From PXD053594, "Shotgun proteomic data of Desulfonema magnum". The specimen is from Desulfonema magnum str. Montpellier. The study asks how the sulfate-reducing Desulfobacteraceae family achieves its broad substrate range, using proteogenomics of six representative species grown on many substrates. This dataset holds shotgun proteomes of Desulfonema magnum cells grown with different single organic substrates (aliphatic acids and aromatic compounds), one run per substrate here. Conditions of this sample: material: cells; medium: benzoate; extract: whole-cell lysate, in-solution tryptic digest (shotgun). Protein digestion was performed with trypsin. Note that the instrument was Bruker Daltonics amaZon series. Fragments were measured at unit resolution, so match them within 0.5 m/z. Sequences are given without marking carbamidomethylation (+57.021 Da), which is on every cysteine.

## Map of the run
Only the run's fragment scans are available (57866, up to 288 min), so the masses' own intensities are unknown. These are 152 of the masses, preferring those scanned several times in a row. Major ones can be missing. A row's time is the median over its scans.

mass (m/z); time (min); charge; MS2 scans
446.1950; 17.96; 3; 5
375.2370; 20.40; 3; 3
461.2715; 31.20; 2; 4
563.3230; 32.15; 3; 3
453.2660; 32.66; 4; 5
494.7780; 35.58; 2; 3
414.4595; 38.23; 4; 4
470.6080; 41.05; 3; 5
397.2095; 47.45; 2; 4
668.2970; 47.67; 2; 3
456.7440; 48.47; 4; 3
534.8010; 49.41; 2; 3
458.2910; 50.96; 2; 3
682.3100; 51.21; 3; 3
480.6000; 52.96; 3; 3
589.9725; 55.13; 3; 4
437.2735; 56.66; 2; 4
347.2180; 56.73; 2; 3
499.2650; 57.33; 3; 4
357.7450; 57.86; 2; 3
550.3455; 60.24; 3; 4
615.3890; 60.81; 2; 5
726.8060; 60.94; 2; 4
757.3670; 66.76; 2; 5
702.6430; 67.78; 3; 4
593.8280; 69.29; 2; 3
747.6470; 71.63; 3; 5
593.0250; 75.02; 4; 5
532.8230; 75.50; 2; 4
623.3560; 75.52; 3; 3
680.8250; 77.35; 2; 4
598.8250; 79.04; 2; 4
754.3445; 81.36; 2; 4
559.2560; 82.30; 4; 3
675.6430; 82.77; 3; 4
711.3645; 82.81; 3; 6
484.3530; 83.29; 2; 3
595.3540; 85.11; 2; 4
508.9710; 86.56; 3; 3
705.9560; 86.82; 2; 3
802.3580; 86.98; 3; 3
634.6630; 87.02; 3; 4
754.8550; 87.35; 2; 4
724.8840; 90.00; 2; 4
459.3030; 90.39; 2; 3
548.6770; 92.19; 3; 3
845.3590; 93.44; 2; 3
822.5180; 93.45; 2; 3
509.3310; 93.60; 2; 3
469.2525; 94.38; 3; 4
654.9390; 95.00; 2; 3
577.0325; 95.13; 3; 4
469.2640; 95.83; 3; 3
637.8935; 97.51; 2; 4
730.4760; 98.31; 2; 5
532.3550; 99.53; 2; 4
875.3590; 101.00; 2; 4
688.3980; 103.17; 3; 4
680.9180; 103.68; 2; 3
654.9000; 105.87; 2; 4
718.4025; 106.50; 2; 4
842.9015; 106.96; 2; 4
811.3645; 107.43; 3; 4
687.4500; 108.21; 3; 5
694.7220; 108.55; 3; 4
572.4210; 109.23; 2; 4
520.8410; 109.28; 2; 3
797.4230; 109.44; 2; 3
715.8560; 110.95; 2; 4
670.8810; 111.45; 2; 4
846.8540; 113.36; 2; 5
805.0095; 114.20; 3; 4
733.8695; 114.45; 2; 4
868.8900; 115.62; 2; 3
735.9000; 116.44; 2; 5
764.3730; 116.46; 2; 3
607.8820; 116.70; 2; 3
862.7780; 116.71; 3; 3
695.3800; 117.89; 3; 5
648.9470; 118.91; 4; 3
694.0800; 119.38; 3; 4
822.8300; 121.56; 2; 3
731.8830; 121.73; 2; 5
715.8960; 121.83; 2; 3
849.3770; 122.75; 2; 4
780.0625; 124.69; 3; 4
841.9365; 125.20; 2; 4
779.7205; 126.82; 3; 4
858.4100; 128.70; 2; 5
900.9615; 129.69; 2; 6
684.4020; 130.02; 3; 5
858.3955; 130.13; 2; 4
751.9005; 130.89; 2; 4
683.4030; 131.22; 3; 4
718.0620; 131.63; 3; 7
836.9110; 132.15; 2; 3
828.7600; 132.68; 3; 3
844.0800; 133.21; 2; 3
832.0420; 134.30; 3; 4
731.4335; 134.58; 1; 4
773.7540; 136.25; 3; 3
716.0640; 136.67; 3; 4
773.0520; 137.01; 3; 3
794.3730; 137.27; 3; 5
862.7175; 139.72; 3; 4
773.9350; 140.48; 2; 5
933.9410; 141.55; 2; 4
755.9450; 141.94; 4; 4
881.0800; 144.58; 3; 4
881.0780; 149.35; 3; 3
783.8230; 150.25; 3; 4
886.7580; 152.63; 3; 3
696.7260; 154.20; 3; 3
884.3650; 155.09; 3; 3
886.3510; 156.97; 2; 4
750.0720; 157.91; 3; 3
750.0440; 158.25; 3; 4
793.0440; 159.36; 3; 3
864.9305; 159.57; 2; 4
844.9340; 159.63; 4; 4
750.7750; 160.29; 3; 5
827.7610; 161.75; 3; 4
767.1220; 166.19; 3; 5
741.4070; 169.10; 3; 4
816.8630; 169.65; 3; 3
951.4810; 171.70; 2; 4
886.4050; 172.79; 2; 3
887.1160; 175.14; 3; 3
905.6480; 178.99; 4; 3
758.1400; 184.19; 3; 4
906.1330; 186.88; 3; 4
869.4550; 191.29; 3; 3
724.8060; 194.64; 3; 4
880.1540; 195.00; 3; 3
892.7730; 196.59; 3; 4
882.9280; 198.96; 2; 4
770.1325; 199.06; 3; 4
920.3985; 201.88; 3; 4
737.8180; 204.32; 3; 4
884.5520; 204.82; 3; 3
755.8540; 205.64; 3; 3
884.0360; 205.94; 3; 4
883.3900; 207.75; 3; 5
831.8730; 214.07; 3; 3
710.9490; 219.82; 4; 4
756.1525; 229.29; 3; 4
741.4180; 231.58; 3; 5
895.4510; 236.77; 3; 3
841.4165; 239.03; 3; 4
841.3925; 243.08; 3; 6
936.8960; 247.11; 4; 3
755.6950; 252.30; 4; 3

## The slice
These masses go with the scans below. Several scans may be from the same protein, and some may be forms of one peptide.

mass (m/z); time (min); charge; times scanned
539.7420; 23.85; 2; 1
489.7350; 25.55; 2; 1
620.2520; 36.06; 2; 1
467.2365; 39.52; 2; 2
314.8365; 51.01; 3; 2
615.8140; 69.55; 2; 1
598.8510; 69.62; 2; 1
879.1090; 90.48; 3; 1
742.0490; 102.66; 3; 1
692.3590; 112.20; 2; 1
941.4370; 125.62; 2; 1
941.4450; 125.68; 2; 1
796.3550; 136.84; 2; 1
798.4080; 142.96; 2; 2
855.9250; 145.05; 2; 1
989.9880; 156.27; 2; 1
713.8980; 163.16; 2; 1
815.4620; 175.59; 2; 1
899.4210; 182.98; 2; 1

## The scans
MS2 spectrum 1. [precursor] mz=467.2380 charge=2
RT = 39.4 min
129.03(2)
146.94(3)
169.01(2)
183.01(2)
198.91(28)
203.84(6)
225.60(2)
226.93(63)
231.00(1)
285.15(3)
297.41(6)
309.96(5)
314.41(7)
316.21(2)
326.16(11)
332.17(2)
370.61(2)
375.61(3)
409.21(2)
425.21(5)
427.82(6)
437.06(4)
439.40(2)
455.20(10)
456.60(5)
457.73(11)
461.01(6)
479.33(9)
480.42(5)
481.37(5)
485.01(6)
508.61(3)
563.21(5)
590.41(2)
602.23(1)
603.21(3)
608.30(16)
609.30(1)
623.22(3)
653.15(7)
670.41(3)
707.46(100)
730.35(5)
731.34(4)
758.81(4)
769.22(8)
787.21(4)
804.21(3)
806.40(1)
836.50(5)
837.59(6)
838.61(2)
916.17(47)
Possible sequences:
- PEVEFQGK (confidence 99%)
Ions assigned:
mz,ion
146.94,y(1)
332.17,y(3)
479.33,y(4)
608.30,y(5)
707.46,y(6)
836.50,y(7)
226.93,b(2)
326.16,b(3)
455.20,b(4)
602.23,b(5)
730.35,b(6)
787.21,b(7)
437.06,b(4)-H2O
769.22,b(7)-H2O
198.91,a(2)
609.30,y(5) iso1

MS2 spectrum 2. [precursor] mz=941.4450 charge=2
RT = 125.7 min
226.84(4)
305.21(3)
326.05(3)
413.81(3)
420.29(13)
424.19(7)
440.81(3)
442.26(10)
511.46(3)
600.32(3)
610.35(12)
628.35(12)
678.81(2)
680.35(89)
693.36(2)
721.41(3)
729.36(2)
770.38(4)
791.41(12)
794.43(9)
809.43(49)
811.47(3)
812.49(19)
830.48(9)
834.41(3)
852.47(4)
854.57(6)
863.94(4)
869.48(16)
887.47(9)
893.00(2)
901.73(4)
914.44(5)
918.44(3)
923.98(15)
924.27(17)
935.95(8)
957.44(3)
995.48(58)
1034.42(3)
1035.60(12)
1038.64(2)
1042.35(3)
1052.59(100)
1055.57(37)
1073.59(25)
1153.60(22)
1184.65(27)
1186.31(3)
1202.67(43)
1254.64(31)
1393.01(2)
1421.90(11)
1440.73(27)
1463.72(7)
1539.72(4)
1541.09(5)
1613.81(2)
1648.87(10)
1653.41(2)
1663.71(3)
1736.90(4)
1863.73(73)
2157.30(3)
Possible sequences:
- VGSVVWTTGWEPYDASK (confidence 99%)
Ions assigned:
mz,ion
305.21,y(3)
420.29,y(4)
680.35,y(6)
809.43,y(7)
995.48,y(8)
1052.59,y(9)
1153.60,y(10)
1254.64,y(11)
1440.73,y(12)
1539.72,y(13)
770.38,y(13)++
442.26,b(5)
628.35,b(6)
729.36,b(7)
830.48,b(8)
887.47,b(9)
1073.59,b(10)
1202.67,b(11)
1648.87,b(15)
791.41,y(7)-H2O
1034.42,y(9)-H2O
1035.60,y(9)-NH3
854.57,y(15)-H2O++
424.19,b(5)-H2O
610.35,b(6)-H2O
812.49,b(8)-H2O
869.48,b(9)-H2O
1055.57,b(10)-H2O
1184.65,b(11)-H2O
600.32,a(6)

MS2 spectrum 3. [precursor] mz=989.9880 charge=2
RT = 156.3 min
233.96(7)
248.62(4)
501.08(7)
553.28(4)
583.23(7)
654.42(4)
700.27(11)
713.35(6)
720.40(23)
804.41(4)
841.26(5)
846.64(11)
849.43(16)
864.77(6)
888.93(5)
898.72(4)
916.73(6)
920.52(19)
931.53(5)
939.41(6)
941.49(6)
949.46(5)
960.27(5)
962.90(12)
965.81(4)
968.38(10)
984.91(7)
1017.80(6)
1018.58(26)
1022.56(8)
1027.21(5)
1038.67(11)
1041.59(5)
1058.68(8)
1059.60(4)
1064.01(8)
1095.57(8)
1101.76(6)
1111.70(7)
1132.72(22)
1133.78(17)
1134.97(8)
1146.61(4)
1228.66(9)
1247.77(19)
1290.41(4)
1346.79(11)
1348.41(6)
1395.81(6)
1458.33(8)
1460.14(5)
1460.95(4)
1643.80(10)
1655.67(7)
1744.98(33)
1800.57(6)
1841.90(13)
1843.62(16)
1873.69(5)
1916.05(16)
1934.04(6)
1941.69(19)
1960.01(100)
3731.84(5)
Possible sequences:
- TTMGQLVDLVAEHFSDSK with an M+1 precursor (confidence 99%)
Ions assigned:
mz,ion
583.23,y(5)
720.40,y(6)
849.43,y(7)
920.52,y(8)
1132.72,y(10)
1247.77,y(11)
1346.79,y(12)
939.41,y(17)++
846.64,b(8)
1058.68,b(10)
1395.81,b(13)
1744.98,b(16)
916.73,b(17)++
713.35,b(7)-H2O
941.49,b(9)-H2O
1041.59,b(10)-NH3
1111.70,b(11)-H2O
931.53,a(9)
1101.76,a(11)
1059.60,b(10) iso1
1133.78,y(10) iso1

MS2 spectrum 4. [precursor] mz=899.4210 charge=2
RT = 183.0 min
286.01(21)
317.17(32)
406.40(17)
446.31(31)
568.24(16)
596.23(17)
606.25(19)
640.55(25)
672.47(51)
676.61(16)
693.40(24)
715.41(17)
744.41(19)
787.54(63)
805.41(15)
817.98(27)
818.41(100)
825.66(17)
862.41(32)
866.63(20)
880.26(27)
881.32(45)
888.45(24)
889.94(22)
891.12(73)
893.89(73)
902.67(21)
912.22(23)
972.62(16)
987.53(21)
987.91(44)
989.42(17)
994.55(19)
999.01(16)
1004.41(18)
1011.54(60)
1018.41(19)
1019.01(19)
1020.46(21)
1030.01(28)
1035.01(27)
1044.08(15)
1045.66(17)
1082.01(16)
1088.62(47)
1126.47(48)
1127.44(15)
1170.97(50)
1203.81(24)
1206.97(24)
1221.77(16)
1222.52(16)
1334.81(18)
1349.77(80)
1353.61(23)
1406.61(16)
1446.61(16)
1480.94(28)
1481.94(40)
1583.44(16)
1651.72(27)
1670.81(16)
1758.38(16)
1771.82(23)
Possible sequences:
- YPGMFNWDDILELGK (confidence 99%)
Ions assigned:
mz,ion
317.17,y(3)
446.31,y(4)
672.47,y(6)
787.54,y(7)
902.67,y(8)
1088.62,y(9)
1349.77,y(11)
817.98,y(14)++
596.23,b(5)
1011.54,b(8)
1126.47,b(9)
1651.72,b(14)
693.40,b(6)-NH3
1222.52,b(10)-NH3
568.24,a(5)
1127.44,b(9) iso1

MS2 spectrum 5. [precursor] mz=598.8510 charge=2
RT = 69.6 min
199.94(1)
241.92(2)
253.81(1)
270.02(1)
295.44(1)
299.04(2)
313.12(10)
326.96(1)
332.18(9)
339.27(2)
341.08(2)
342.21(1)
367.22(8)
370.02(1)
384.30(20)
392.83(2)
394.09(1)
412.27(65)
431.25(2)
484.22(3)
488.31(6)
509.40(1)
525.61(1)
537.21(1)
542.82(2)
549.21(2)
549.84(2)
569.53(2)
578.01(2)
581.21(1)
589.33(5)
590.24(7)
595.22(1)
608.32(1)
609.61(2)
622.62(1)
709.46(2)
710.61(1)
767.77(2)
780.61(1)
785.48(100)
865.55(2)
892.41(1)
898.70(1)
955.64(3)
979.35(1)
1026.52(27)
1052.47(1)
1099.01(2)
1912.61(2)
Possible sequences:
- VAAGLPVTGVNAK (confidence 99%)
Ions assigned:
mz,ion
332.18,y(3)
431.25,y(4)
488.31,y(5)
589.33,y(6)
785.48,y(8)
955.64,y(10)
1026.52,y(11)
412.27,b(5)
709.46,b(8)
865.55,b(10)
384.30,a(5)
710.61,b(8) iso1

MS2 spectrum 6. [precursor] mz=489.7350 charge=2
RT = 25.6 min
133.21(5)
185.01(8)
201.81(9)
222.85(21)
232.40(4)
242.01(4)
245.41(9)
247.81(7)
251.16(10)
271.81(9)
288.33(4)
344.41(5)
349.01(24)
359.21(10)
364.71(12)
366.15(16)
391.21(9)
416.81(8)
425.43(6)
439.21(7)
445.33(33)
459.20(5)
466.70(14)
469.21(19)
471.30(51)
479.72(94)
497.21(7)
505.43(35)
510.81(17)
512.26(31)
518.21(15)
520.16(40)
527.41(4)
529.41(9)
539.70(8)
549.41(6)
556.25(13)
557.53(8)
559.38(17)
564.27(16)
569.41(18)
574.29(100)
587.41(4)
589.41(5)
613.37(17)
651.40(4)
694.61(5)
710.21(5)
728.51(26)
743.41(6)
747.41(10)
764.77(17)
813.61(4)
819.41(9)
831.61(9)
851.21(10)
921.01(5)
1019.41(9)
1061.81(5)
Possible sequences:
- SYDTSHLR (confidence 80%)
Ions assigned:
mz,ion
288.33,y(2)
425.43,y(3)
512.26,y(4)
613.37,y(5)
728.51,y(6)
364.71,y(6)++
251.16,b(2)
366.15,b(3)
247.81,y(4)-H2O++
439.21,a(4)

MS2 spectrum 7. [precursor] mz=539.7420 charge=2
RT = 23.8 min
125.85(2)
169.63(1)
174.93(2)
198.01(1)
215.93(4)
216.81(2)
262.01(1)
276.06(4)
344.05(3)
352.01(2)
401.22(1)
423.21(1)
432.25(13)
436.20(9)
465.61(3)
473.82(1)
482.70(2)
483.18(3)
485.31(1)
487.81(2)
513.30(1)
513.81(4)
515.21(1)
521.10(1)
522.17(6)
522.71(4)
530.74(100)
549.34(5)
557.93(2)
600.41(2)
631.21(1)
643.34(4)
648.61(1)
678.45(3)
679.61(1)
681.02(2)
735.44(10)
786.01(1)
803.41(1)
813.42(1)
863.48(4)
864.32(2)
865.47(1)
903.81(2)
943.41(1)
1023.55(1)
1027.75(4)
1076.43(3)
Possible sequences:
- NTQGELCTR (confidence 99%)
Ions assigned:
mz,ion
276.06,y(2)
436.20,y(3)
549.34,y(4)
678.45,y(5)
735.44,y(6)
863.48,y(7)
432.25,y(7)++
482.70,y(8)++
215.93,b(2)
344.05,b(3)
643.34,b(6)
530.74,precursor-H2O++
679.61,y(5) iso1
864.32,y(7) iso1

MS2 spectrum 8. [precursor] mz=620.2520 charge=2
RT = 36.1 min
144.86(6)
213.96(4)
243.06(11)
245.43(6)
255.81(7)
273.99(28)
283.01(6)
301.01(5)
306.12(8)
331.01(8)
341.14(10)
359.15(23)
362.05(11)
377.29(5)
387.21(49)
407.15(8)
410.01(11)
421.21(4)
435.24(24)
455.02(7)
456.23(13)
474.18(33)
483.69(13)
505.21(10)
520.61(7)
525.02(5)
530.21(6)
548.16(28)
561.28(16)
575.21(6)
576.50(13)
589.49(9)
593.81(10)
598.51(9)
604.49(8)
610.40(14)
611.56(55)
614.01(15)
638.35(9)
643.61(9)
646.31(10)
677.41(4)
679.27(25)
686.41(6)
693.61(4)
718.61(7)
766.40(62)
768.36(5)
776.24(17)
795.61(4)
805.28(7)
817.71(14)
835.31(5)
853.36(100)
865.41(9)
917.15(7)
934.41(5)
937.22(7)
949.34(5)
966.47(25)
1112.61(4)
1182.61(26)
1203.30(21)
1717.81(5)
Possible sequences:
- SGEISSDEEMR (confidence 99%)
Ions assigned:
mz,ion
306.12,y(2)
435.24,y(3)
679.27,y(5)
766.40,y(6)
853.36,y(7)
966.47,y(8)
483.69,y(8)++
548.16,y(9)++
273.99,b(3)
387.21,b(4)
474.18,b(5)
561.28,b(6)
805.28,b(8)
934.41,b(9)
835.31,y(7)-H2O
949.34,y(8)-NH3
456.23,b(5)-H2O
359.15,a(4)
611.56,precursor-H2O++

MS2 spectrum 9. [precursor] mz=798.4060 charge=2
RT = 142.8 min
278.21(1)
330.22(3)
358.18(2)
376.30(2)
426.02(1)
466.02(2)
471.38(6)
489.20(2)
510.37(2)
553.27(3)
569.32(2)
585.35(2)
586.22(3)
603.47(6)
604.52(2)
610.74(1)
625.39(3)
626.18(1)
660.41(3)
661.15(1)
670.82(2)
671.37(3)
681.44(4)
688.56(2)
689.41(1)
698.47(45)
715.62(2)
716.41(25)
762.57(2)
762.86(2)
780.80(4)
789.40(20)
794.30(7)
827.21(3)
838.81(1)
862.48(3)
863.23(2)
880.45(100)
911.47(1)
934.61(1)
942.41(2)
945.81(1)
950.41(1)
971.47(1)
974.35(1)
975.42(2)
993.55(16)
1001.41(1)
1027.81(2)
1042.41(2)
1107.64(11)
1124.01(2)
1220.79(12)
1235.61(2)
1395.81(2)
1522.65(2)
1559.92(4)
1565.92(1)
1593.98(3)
Possible sequences:
- EFVINLPGTDFTDK (confidence 99%)
Ions assigned:
mz,ion
510.37,y(4)
625.39,y(5)
880.45,y(8)
993.55,y(9)
1107.64,y(10)
1220.79,y(11)
660.41,y(12)++
376.30,b(3)
603.47,b(5)
716.41,b(6)
862.48,y(8)-H2O
471.38,b(4)-H2O
585.35,b(5)-H2O
698.47,b(6)-H2O
688.56,a(6)
789.40,precursor-H2O++
604.52,b(5) iso1

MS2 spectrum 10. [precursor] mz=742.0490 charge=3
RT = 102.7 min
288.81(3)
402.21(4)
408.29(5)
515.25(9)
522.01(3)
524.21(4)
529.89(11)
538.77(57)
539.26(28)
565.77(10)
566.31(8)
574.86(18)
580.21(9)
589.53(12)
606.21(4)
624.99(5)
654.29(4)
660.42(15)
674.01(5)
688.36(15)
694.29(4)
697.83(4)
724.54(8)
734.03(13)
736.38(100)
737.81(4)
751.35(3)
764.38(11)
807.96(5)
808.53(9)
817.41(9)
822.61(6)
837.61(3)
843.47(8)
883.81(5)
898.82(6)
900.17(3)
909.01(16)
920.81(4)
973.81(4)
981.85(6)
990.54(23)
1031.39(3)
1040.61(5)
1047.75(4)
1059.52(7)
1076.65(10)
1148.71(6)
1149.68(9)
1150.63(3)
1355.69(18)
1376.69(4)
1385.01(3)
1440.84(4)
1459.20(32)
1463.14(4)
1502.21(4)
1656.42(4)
Possible sequences:
- SGTPVQGHIGLTPQTASALGGFK (confidence 90%)
Ions assigned:
mz,ion
408.29,y(4)
1076.65,y(11)
538.77,y(11)++
589.53,y(12)++
660.42,y(20)+++
1040.61,y(21)++
694.29,y(21)+++
764.38,b(8)
1047.75,b(11)
524.21,b(11)++
1148.71,b(12)
574.86,b(12)++
737.81,b(15)++
817.41,b(17)++
909.01,b(19)++
1059.52,y(11)-NH3
529.89,y(11)-H2O++
580.21,y(12)-H2O++
515.25,b(11)-H2O++
565.77,b(12)-H2O++
1355.69,b(14)-H2O
807.96,b(17)-H2O++
843.47,b(18)-H2O++
900.17,b(19)-H2O++
736.38,precursor-H2O+++

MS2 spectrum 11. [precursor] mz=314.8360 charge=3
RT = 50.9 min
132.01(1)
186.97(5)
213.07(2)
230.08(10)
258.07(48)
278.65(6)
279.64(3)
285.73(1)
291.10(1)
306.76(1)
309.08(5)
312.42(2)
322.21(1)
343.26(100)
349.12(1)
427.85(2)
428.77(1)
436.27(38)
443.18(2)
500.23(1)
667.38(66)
Possible sequences: unassigned

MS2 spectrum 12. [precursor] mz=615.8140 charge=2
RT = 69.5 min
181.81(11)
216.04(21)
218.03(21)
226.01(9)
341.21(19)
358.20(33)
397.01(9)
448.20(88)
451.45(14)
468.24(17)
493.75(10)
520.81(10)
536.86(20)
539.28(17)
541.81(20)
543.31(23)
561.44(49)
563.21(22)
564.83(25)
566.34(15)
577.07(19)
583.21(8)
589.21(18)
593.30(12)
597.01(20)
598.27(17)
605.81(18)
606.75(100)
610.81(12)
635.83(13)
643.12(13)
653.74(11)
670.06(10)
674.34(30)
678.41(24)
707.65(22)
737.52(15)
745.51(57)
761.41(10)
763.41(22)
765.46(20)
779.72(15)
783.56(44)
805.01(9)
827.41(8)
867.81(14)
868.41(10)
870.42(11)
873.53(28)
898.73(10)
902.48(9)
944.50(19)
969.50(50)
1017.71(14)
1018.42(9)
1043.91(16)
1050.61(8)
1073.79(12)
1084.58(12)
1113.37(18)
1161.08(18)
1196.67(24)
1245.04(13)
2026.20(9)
Possible sequences:
- SAGAAQALIDDAK (confidence 99%)
Ions assigned:
mz,ion
218.03,y(2)
448.20,y(4)
561.44,y(5)
674.34,y(6)
745.51,y(7)
873.53,y(8)
944.50,y(9)
536.86,y(11)++
216.04,b(3)
358.20,b(5)
783.56,b(9)
1084.58,b(12)
543.31,y(5)-H2O
468.24,b(6)-H2O
539.28,b(7)-H2O
765.46,b(9)-H2O
606.75,precursor-H2O++

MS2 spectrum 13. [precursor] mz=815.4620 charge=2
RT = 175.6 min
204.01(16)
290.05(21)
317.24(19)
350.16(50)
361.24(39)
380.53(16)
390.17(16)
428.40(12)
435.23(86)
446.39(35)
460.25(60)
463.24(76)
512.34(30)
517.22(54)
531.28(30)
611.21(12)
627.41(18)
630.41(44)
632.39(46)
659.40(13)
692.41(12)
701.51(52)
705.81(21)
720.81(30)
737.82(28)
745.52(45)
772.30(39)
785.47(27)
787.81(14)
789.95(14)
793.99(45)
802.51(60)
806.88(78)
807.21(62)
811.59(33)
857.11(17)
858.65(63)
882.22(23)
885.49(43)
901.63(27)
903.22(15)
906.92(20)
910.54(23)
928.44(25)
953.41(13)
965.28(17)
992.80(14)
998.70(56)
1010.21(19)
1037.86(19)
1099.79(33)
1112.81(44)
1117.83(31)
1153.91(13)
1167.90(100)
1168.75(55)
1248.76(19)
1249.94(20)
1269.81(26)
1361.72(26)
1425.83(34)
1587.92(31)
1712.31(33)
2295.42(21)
Possible sequences:
- YADIPVILLTAVADR (confidence 99%)
Ions assigned:
mz,ion
290.05,y(2)
361.24,y(3)
460.25,y(4)
531.28,y(5)
632.39,y(6)
745.52,y(7)
858.65,y(8)
1167.90,y(11)
350.16,b(3)
463.24,b(4)
659.40,b(6)
772.30,b(7)
885.49,b(8)
998.70,b(9)
1099.79,b(10)
1269.81,b(12)
435.23,a(4)
806.88,precursor-H2O++
1168.75,y(11) iso1

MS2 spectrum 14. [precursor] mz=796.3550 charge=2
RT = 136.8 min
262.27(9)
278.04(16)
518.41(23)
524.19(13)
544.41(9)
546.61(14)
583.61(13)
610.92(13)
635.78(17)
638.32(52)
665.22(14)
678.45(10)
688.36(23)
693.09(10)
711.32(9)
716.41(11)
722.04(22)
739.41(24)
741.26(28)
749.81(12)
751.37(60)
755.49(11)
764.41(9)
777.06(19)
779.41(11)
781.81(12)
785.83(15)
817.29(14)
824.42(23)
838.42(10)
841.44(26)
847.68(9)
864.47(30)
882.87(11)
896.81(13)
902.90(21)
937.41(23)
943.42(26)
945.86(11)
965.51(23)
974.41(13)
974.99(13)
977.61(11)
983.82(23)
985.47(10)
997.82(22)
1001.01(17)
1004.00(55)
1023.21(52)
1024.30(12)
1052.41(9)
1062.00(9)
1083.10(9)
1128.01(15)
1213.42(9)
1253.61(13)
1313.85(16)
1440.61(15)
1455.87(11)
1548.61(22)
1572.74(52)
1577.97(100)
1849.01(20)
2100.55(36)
Possible sequences:
- YNMDGFIINDFDK (confidence 99%)
Ions assigned:
mz,ion
262.27,y(2)
638.32,y(5)
751.37,y(6)
864.47,y(7)
278.04,b(2)
841.44,b(7)
711.32,b(6)-NH3
824.42,b(7)-NH3
937.41,b(8)-NH3
524.19,b(4) or y(4)

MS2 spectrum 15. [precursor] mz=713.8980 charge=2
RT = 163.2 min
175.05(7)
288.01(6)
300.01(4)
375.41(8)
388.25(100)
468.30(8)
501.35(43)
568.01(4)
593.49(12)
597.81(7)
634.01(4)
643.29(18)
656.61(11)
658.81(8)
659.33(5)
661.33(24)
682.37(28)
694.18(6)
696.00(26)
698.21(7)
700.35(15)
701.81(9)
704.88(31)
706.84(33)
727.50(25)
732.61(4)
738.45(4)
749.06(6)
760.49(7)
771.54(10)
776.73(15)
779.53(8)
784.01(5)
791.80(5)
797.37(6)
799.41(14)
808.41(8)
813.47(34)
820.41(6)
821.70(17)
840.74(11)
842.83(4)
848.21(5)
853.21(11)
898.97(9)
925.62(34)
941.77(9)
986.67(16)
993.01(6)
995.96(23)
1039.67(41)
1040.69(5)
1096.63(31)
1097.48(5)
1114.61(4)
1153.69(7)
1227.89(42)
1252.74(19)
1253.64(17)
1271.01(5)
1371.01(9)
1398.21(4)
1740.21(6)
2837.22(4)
Possible sequences:
- [Gln->pyro-Glu]-QSDATTLLLIGGVR (confidence 99%)
Ions assigned:
mz,ion
175.05,y(1)
388.25,y(4)
501.35,y(5)
727.50,y(7)
840.74,y(8)
941.77,y(9)
700.35,b(7)
813.47,b(8)
1039.67,b(10)
1096.63,b(11)
1153.69,b(12)
1252.74,b(13)
468.30,b(5)-H2O
682.37,b(7)-H2O
704.88,precursor-H2O++
1040.69,b(10) iso1
1097.48,b(11) iso1
1253.64,b(13) iso1

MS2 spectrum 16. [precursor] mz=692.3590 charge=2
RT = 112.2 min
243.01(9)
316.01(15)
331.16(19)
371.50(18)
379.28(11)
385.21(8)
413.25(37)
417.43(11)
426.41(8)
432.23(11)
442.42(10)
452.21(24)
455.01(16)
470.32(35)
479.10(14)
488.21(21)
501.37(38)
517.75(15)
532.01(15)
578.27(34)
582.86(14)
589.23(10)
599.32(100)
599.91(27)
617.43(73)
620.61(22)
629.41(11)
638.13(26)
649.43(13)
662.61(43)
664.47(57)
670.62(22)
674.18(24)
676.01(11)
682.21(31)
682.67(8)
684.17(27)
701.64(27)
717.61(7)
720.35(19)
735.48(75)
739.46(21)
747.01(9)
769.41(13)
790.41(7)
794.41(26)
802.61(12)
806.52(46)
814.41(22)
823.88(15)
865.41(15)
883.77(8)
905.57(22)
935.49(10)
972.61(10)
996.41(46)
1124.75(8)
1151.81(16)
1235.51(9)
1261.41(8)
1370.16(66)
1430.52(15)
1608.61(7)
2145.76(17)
Possible sequences:
- YGEEVAAYIQLK (confidence 99%)
Ions assigned:
mz,ion
501.37,y(4)
664.47,y(5)
735.48,y(6)
806.52,y(7)
905.57,y(8)
517.75,y(9)++
479.10,b(4)
578.27,b(5)
649.43,b(6)
720.35,b(7)
996.41,b(9)
717.61,y(6)-H2O
865.41,b(8)-H2O
684.17,precursor-NH3++

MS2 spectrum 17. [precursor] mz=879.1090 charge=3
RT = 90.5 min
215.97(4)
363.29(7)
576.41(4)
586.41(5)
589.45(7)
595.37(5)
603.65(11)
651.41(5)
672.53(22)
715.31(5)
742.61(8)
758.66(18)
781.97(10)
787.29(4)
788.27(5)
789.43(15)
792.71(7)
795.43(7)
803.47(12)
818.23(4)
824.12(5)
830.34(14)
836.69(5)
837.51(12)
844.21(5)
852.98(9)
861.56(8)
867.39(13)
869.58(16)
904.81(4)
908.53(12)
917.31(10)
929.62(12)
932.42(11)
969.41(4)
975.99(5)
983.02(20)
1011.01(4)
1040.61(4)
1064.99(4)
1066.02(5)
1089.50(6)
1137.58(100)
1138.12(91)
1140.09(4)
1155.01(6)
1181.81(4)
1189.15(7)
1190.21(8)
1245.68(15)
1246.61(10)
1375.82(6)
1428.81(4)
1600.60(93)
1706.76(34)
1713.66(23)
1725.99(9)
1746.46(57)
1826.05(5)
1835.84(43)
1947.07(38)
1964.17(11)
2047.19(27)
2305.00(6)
Possible sequences:
- FSKPEVDEFKEAGLEEKPSEVIK (confidence 90%)
Ions assigned:
mz,ion
672.53,y(6)
929.62,y(8)
586.41,y(10)++
1428.81,y(13)
715.31,y(13)++
917.31,y(16)++
2047.19,y(18)
1137.58,y(20)++
758.66,y(20)+++
830.34,y(22)+++
363.29,b(3)
589.45,b(5)
803.47,b(7)
932.42,b(8)
789.43,b(14)++
1706.76,b(15)
1835.84,b(16)
1964.17,b(17)
1040.61,y(9)-H2O

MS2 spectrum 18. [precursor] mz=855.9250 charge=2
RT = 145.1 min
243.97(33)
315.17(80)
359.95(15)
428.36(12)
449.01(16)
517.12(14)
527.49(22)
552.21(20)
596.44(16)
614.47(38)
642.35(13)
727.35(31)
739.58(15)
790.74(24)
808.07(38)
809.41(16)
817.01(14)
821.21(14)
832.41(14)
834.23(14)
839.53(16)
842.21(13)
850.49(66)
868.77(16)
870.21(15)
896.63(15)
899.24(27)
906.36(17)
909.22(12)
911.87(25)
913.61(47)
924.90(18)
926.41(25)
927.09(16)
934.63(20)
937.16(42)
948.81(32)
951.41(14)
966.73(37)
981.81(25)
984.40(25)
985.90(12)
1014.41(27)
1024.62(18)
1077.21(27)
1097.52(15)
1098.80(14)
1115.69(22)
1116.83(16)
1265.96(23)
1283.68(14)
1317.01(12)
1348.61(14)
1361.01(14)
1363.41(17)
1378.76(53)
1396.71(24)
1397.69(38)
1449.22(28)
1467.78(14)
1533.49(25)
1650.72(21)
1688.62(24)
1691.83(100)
Possible sequences:
- FFSDVSDDALSVIAPK (confidence 99%)
Ions assigned:
mz,ion
243.97,y(2)
315.17,y(3)
428.36,y(4)
527.49,y(5)
614.47,y(6)
727.35,y(7)
913.61,y(9)
1115.69,y(11)
984.40,b(9)
1097.52,b(10)
1283.68,b(12)
1396.71,b(13)
1467.78,b(14)
896.63,y(9)-NH3
1378.76,b(13)-H2O
596.44,b(5) or y(6)-H2O
1116.83,y(11) iso1

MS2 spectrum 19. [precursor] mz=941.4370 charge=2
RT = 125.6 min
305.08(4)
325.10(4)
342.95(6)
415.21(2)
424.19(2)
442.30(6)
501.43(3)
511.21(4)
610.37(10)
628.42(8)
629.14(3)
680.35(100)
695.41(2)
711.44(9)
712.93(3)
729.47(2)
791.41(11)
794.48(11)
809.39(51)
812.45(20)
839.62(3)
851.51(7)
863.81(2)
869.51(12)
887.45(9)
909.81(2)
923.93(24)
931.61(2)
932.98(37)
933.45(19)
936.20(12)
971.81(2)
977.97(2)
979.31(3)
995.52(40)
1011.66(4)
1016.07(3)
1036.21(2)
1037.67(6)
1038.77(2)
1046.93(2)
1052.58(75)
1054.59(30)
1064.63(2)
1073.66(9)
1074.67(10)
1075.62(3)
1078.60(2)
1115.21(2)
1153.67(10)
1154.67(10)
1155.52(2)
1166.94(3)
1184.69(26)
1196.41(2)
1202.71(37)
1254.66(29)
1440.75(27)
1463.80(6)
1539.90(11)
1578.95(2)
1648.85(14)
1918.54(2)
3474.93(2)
The same precursor as scan 2 and at about the same time. Recurring here: that scan's y(6), y(7), y(8), y(9), y(10), y(11), y(12) and y(13).
Possible sequences:
- VGSVVWTTGWEPYDASK (confidence 99%)
Ions assigned:
mz,ion
680.35,y(6)
809.39,y(7)
995.52,y(8)
1052.58,y(9)
1153.67,y(10)
1254.66,y(11)
1440.75,y(12)
1539.90,y(13)
863.81,y(15)++
442.30,b(5)
628.42,b(6)
729.47,b(7)
887.45,b(9)
1073.66,b(10)
1202.71,b(11)
1648.85,b(15)
791.41,y(7)-H2O
610.37,b(6)-H2O
711.44,b(7)-H2O
812.45,b(8)-H2O
869.51,b(9)-H2O
1184.69,b(11)-H2O

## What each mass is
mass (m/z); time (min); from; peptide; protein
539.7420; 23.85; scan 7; NTQGELCTR; AMP binding domains-containing protein (A0A975GNE0)
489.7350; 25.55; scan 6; SYDTSHLR (uncertain); AMP binding domains-containing protein (A0A975GNE0), if the peptide is right
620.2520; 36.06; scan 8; SGEISSDEEMR; AMP binding domains-containing protein (A0A975GNE0)
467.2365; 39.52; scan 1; PEVEFQGK; dsrC
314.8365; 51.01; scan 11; unlabelled; -
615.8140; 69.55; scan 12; SAGAAQALIDDAK; panB
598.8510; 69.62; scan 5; VAAGLPVTGVNAK; Dockerin domain-containing protein (A0A975BHP6)
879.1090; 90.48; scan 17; FSKPEVDEFKEAGLEEKPSEVIK; FMN-binding protein (A0A975GQ59)
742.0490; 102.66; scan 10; SGTPVQGHIGLTPQTASALGGFK; panB
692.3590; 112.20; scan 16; YGEEVAAYIQLK; AMP binding domains-containing protein (A0A975GNE0)
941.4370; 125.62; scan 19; VGSVVWTTGWEPYDASK; qmoA
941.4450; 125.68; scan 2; VGSVVWTTGWEPYDASK; qmoA
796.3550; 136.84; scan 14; YNMDGFIINDFDK; qmoA
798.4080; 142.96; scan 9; EFVINLPGTDFTDK; FMN-binding protein (A0A975GQ59)
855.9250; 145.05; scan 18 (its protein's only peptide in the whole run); FFSDVSDDALSVIAPK; Cyclic nucleotide-binding domain-containing protein (A0A975BNA5) (rests on one peptide)
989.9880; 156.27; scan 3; TTMGQLVDLVAEHFSDSK with an M+1 precursor; AMP binding domains-containing protein (A0A975GNE0)
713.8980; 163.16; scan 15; [Gln->pyro-Glu]-QSDATTLLLIGGVR; AMP binding domains-containing protein (A0A975GNE0)
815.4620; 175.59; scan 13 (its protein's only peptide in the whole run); YADIPVILLTAVADR; Two component system response regulator (A0A975BKE4) (rests on one peptide)
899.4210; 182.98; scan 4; YPGMFNWDDILELGK; AMP binding domains-containing protein (A0A975GNE0)

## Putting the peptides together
- Scans 2, 14 and 19: 2 peptides of Quinone interacting membrane bound oxidoreductase, subunit A (qmoA, A0A975BUM0). These scans cover residues 184-200 and 371-383 of its 418 residues.
- Scans 3, 4, 7, 8, 15 and 16: 6 peptides of AMP binding domains-containing protein (dnm_037090, A0A975GNE0). These scans cover residues 12-29, 109-122, 165-179, 392-400 and 484-506 of its 560 residues. Scan 6 may belong here too.
- Scans 9 and 17: 2 peptides of FMN-binding protein (dnm_057680, A0A975GQ59). These scans cover residues 65-78 and 85-107 of its 202 residues.
- Scans 10 and 12: 2 peptides of 3-methyl-2-oxobutanoate hydroxymethyltransferase (panB, A0A975BMZ6). These scans cover residues 133-155 and 160-172 of its 284 residues.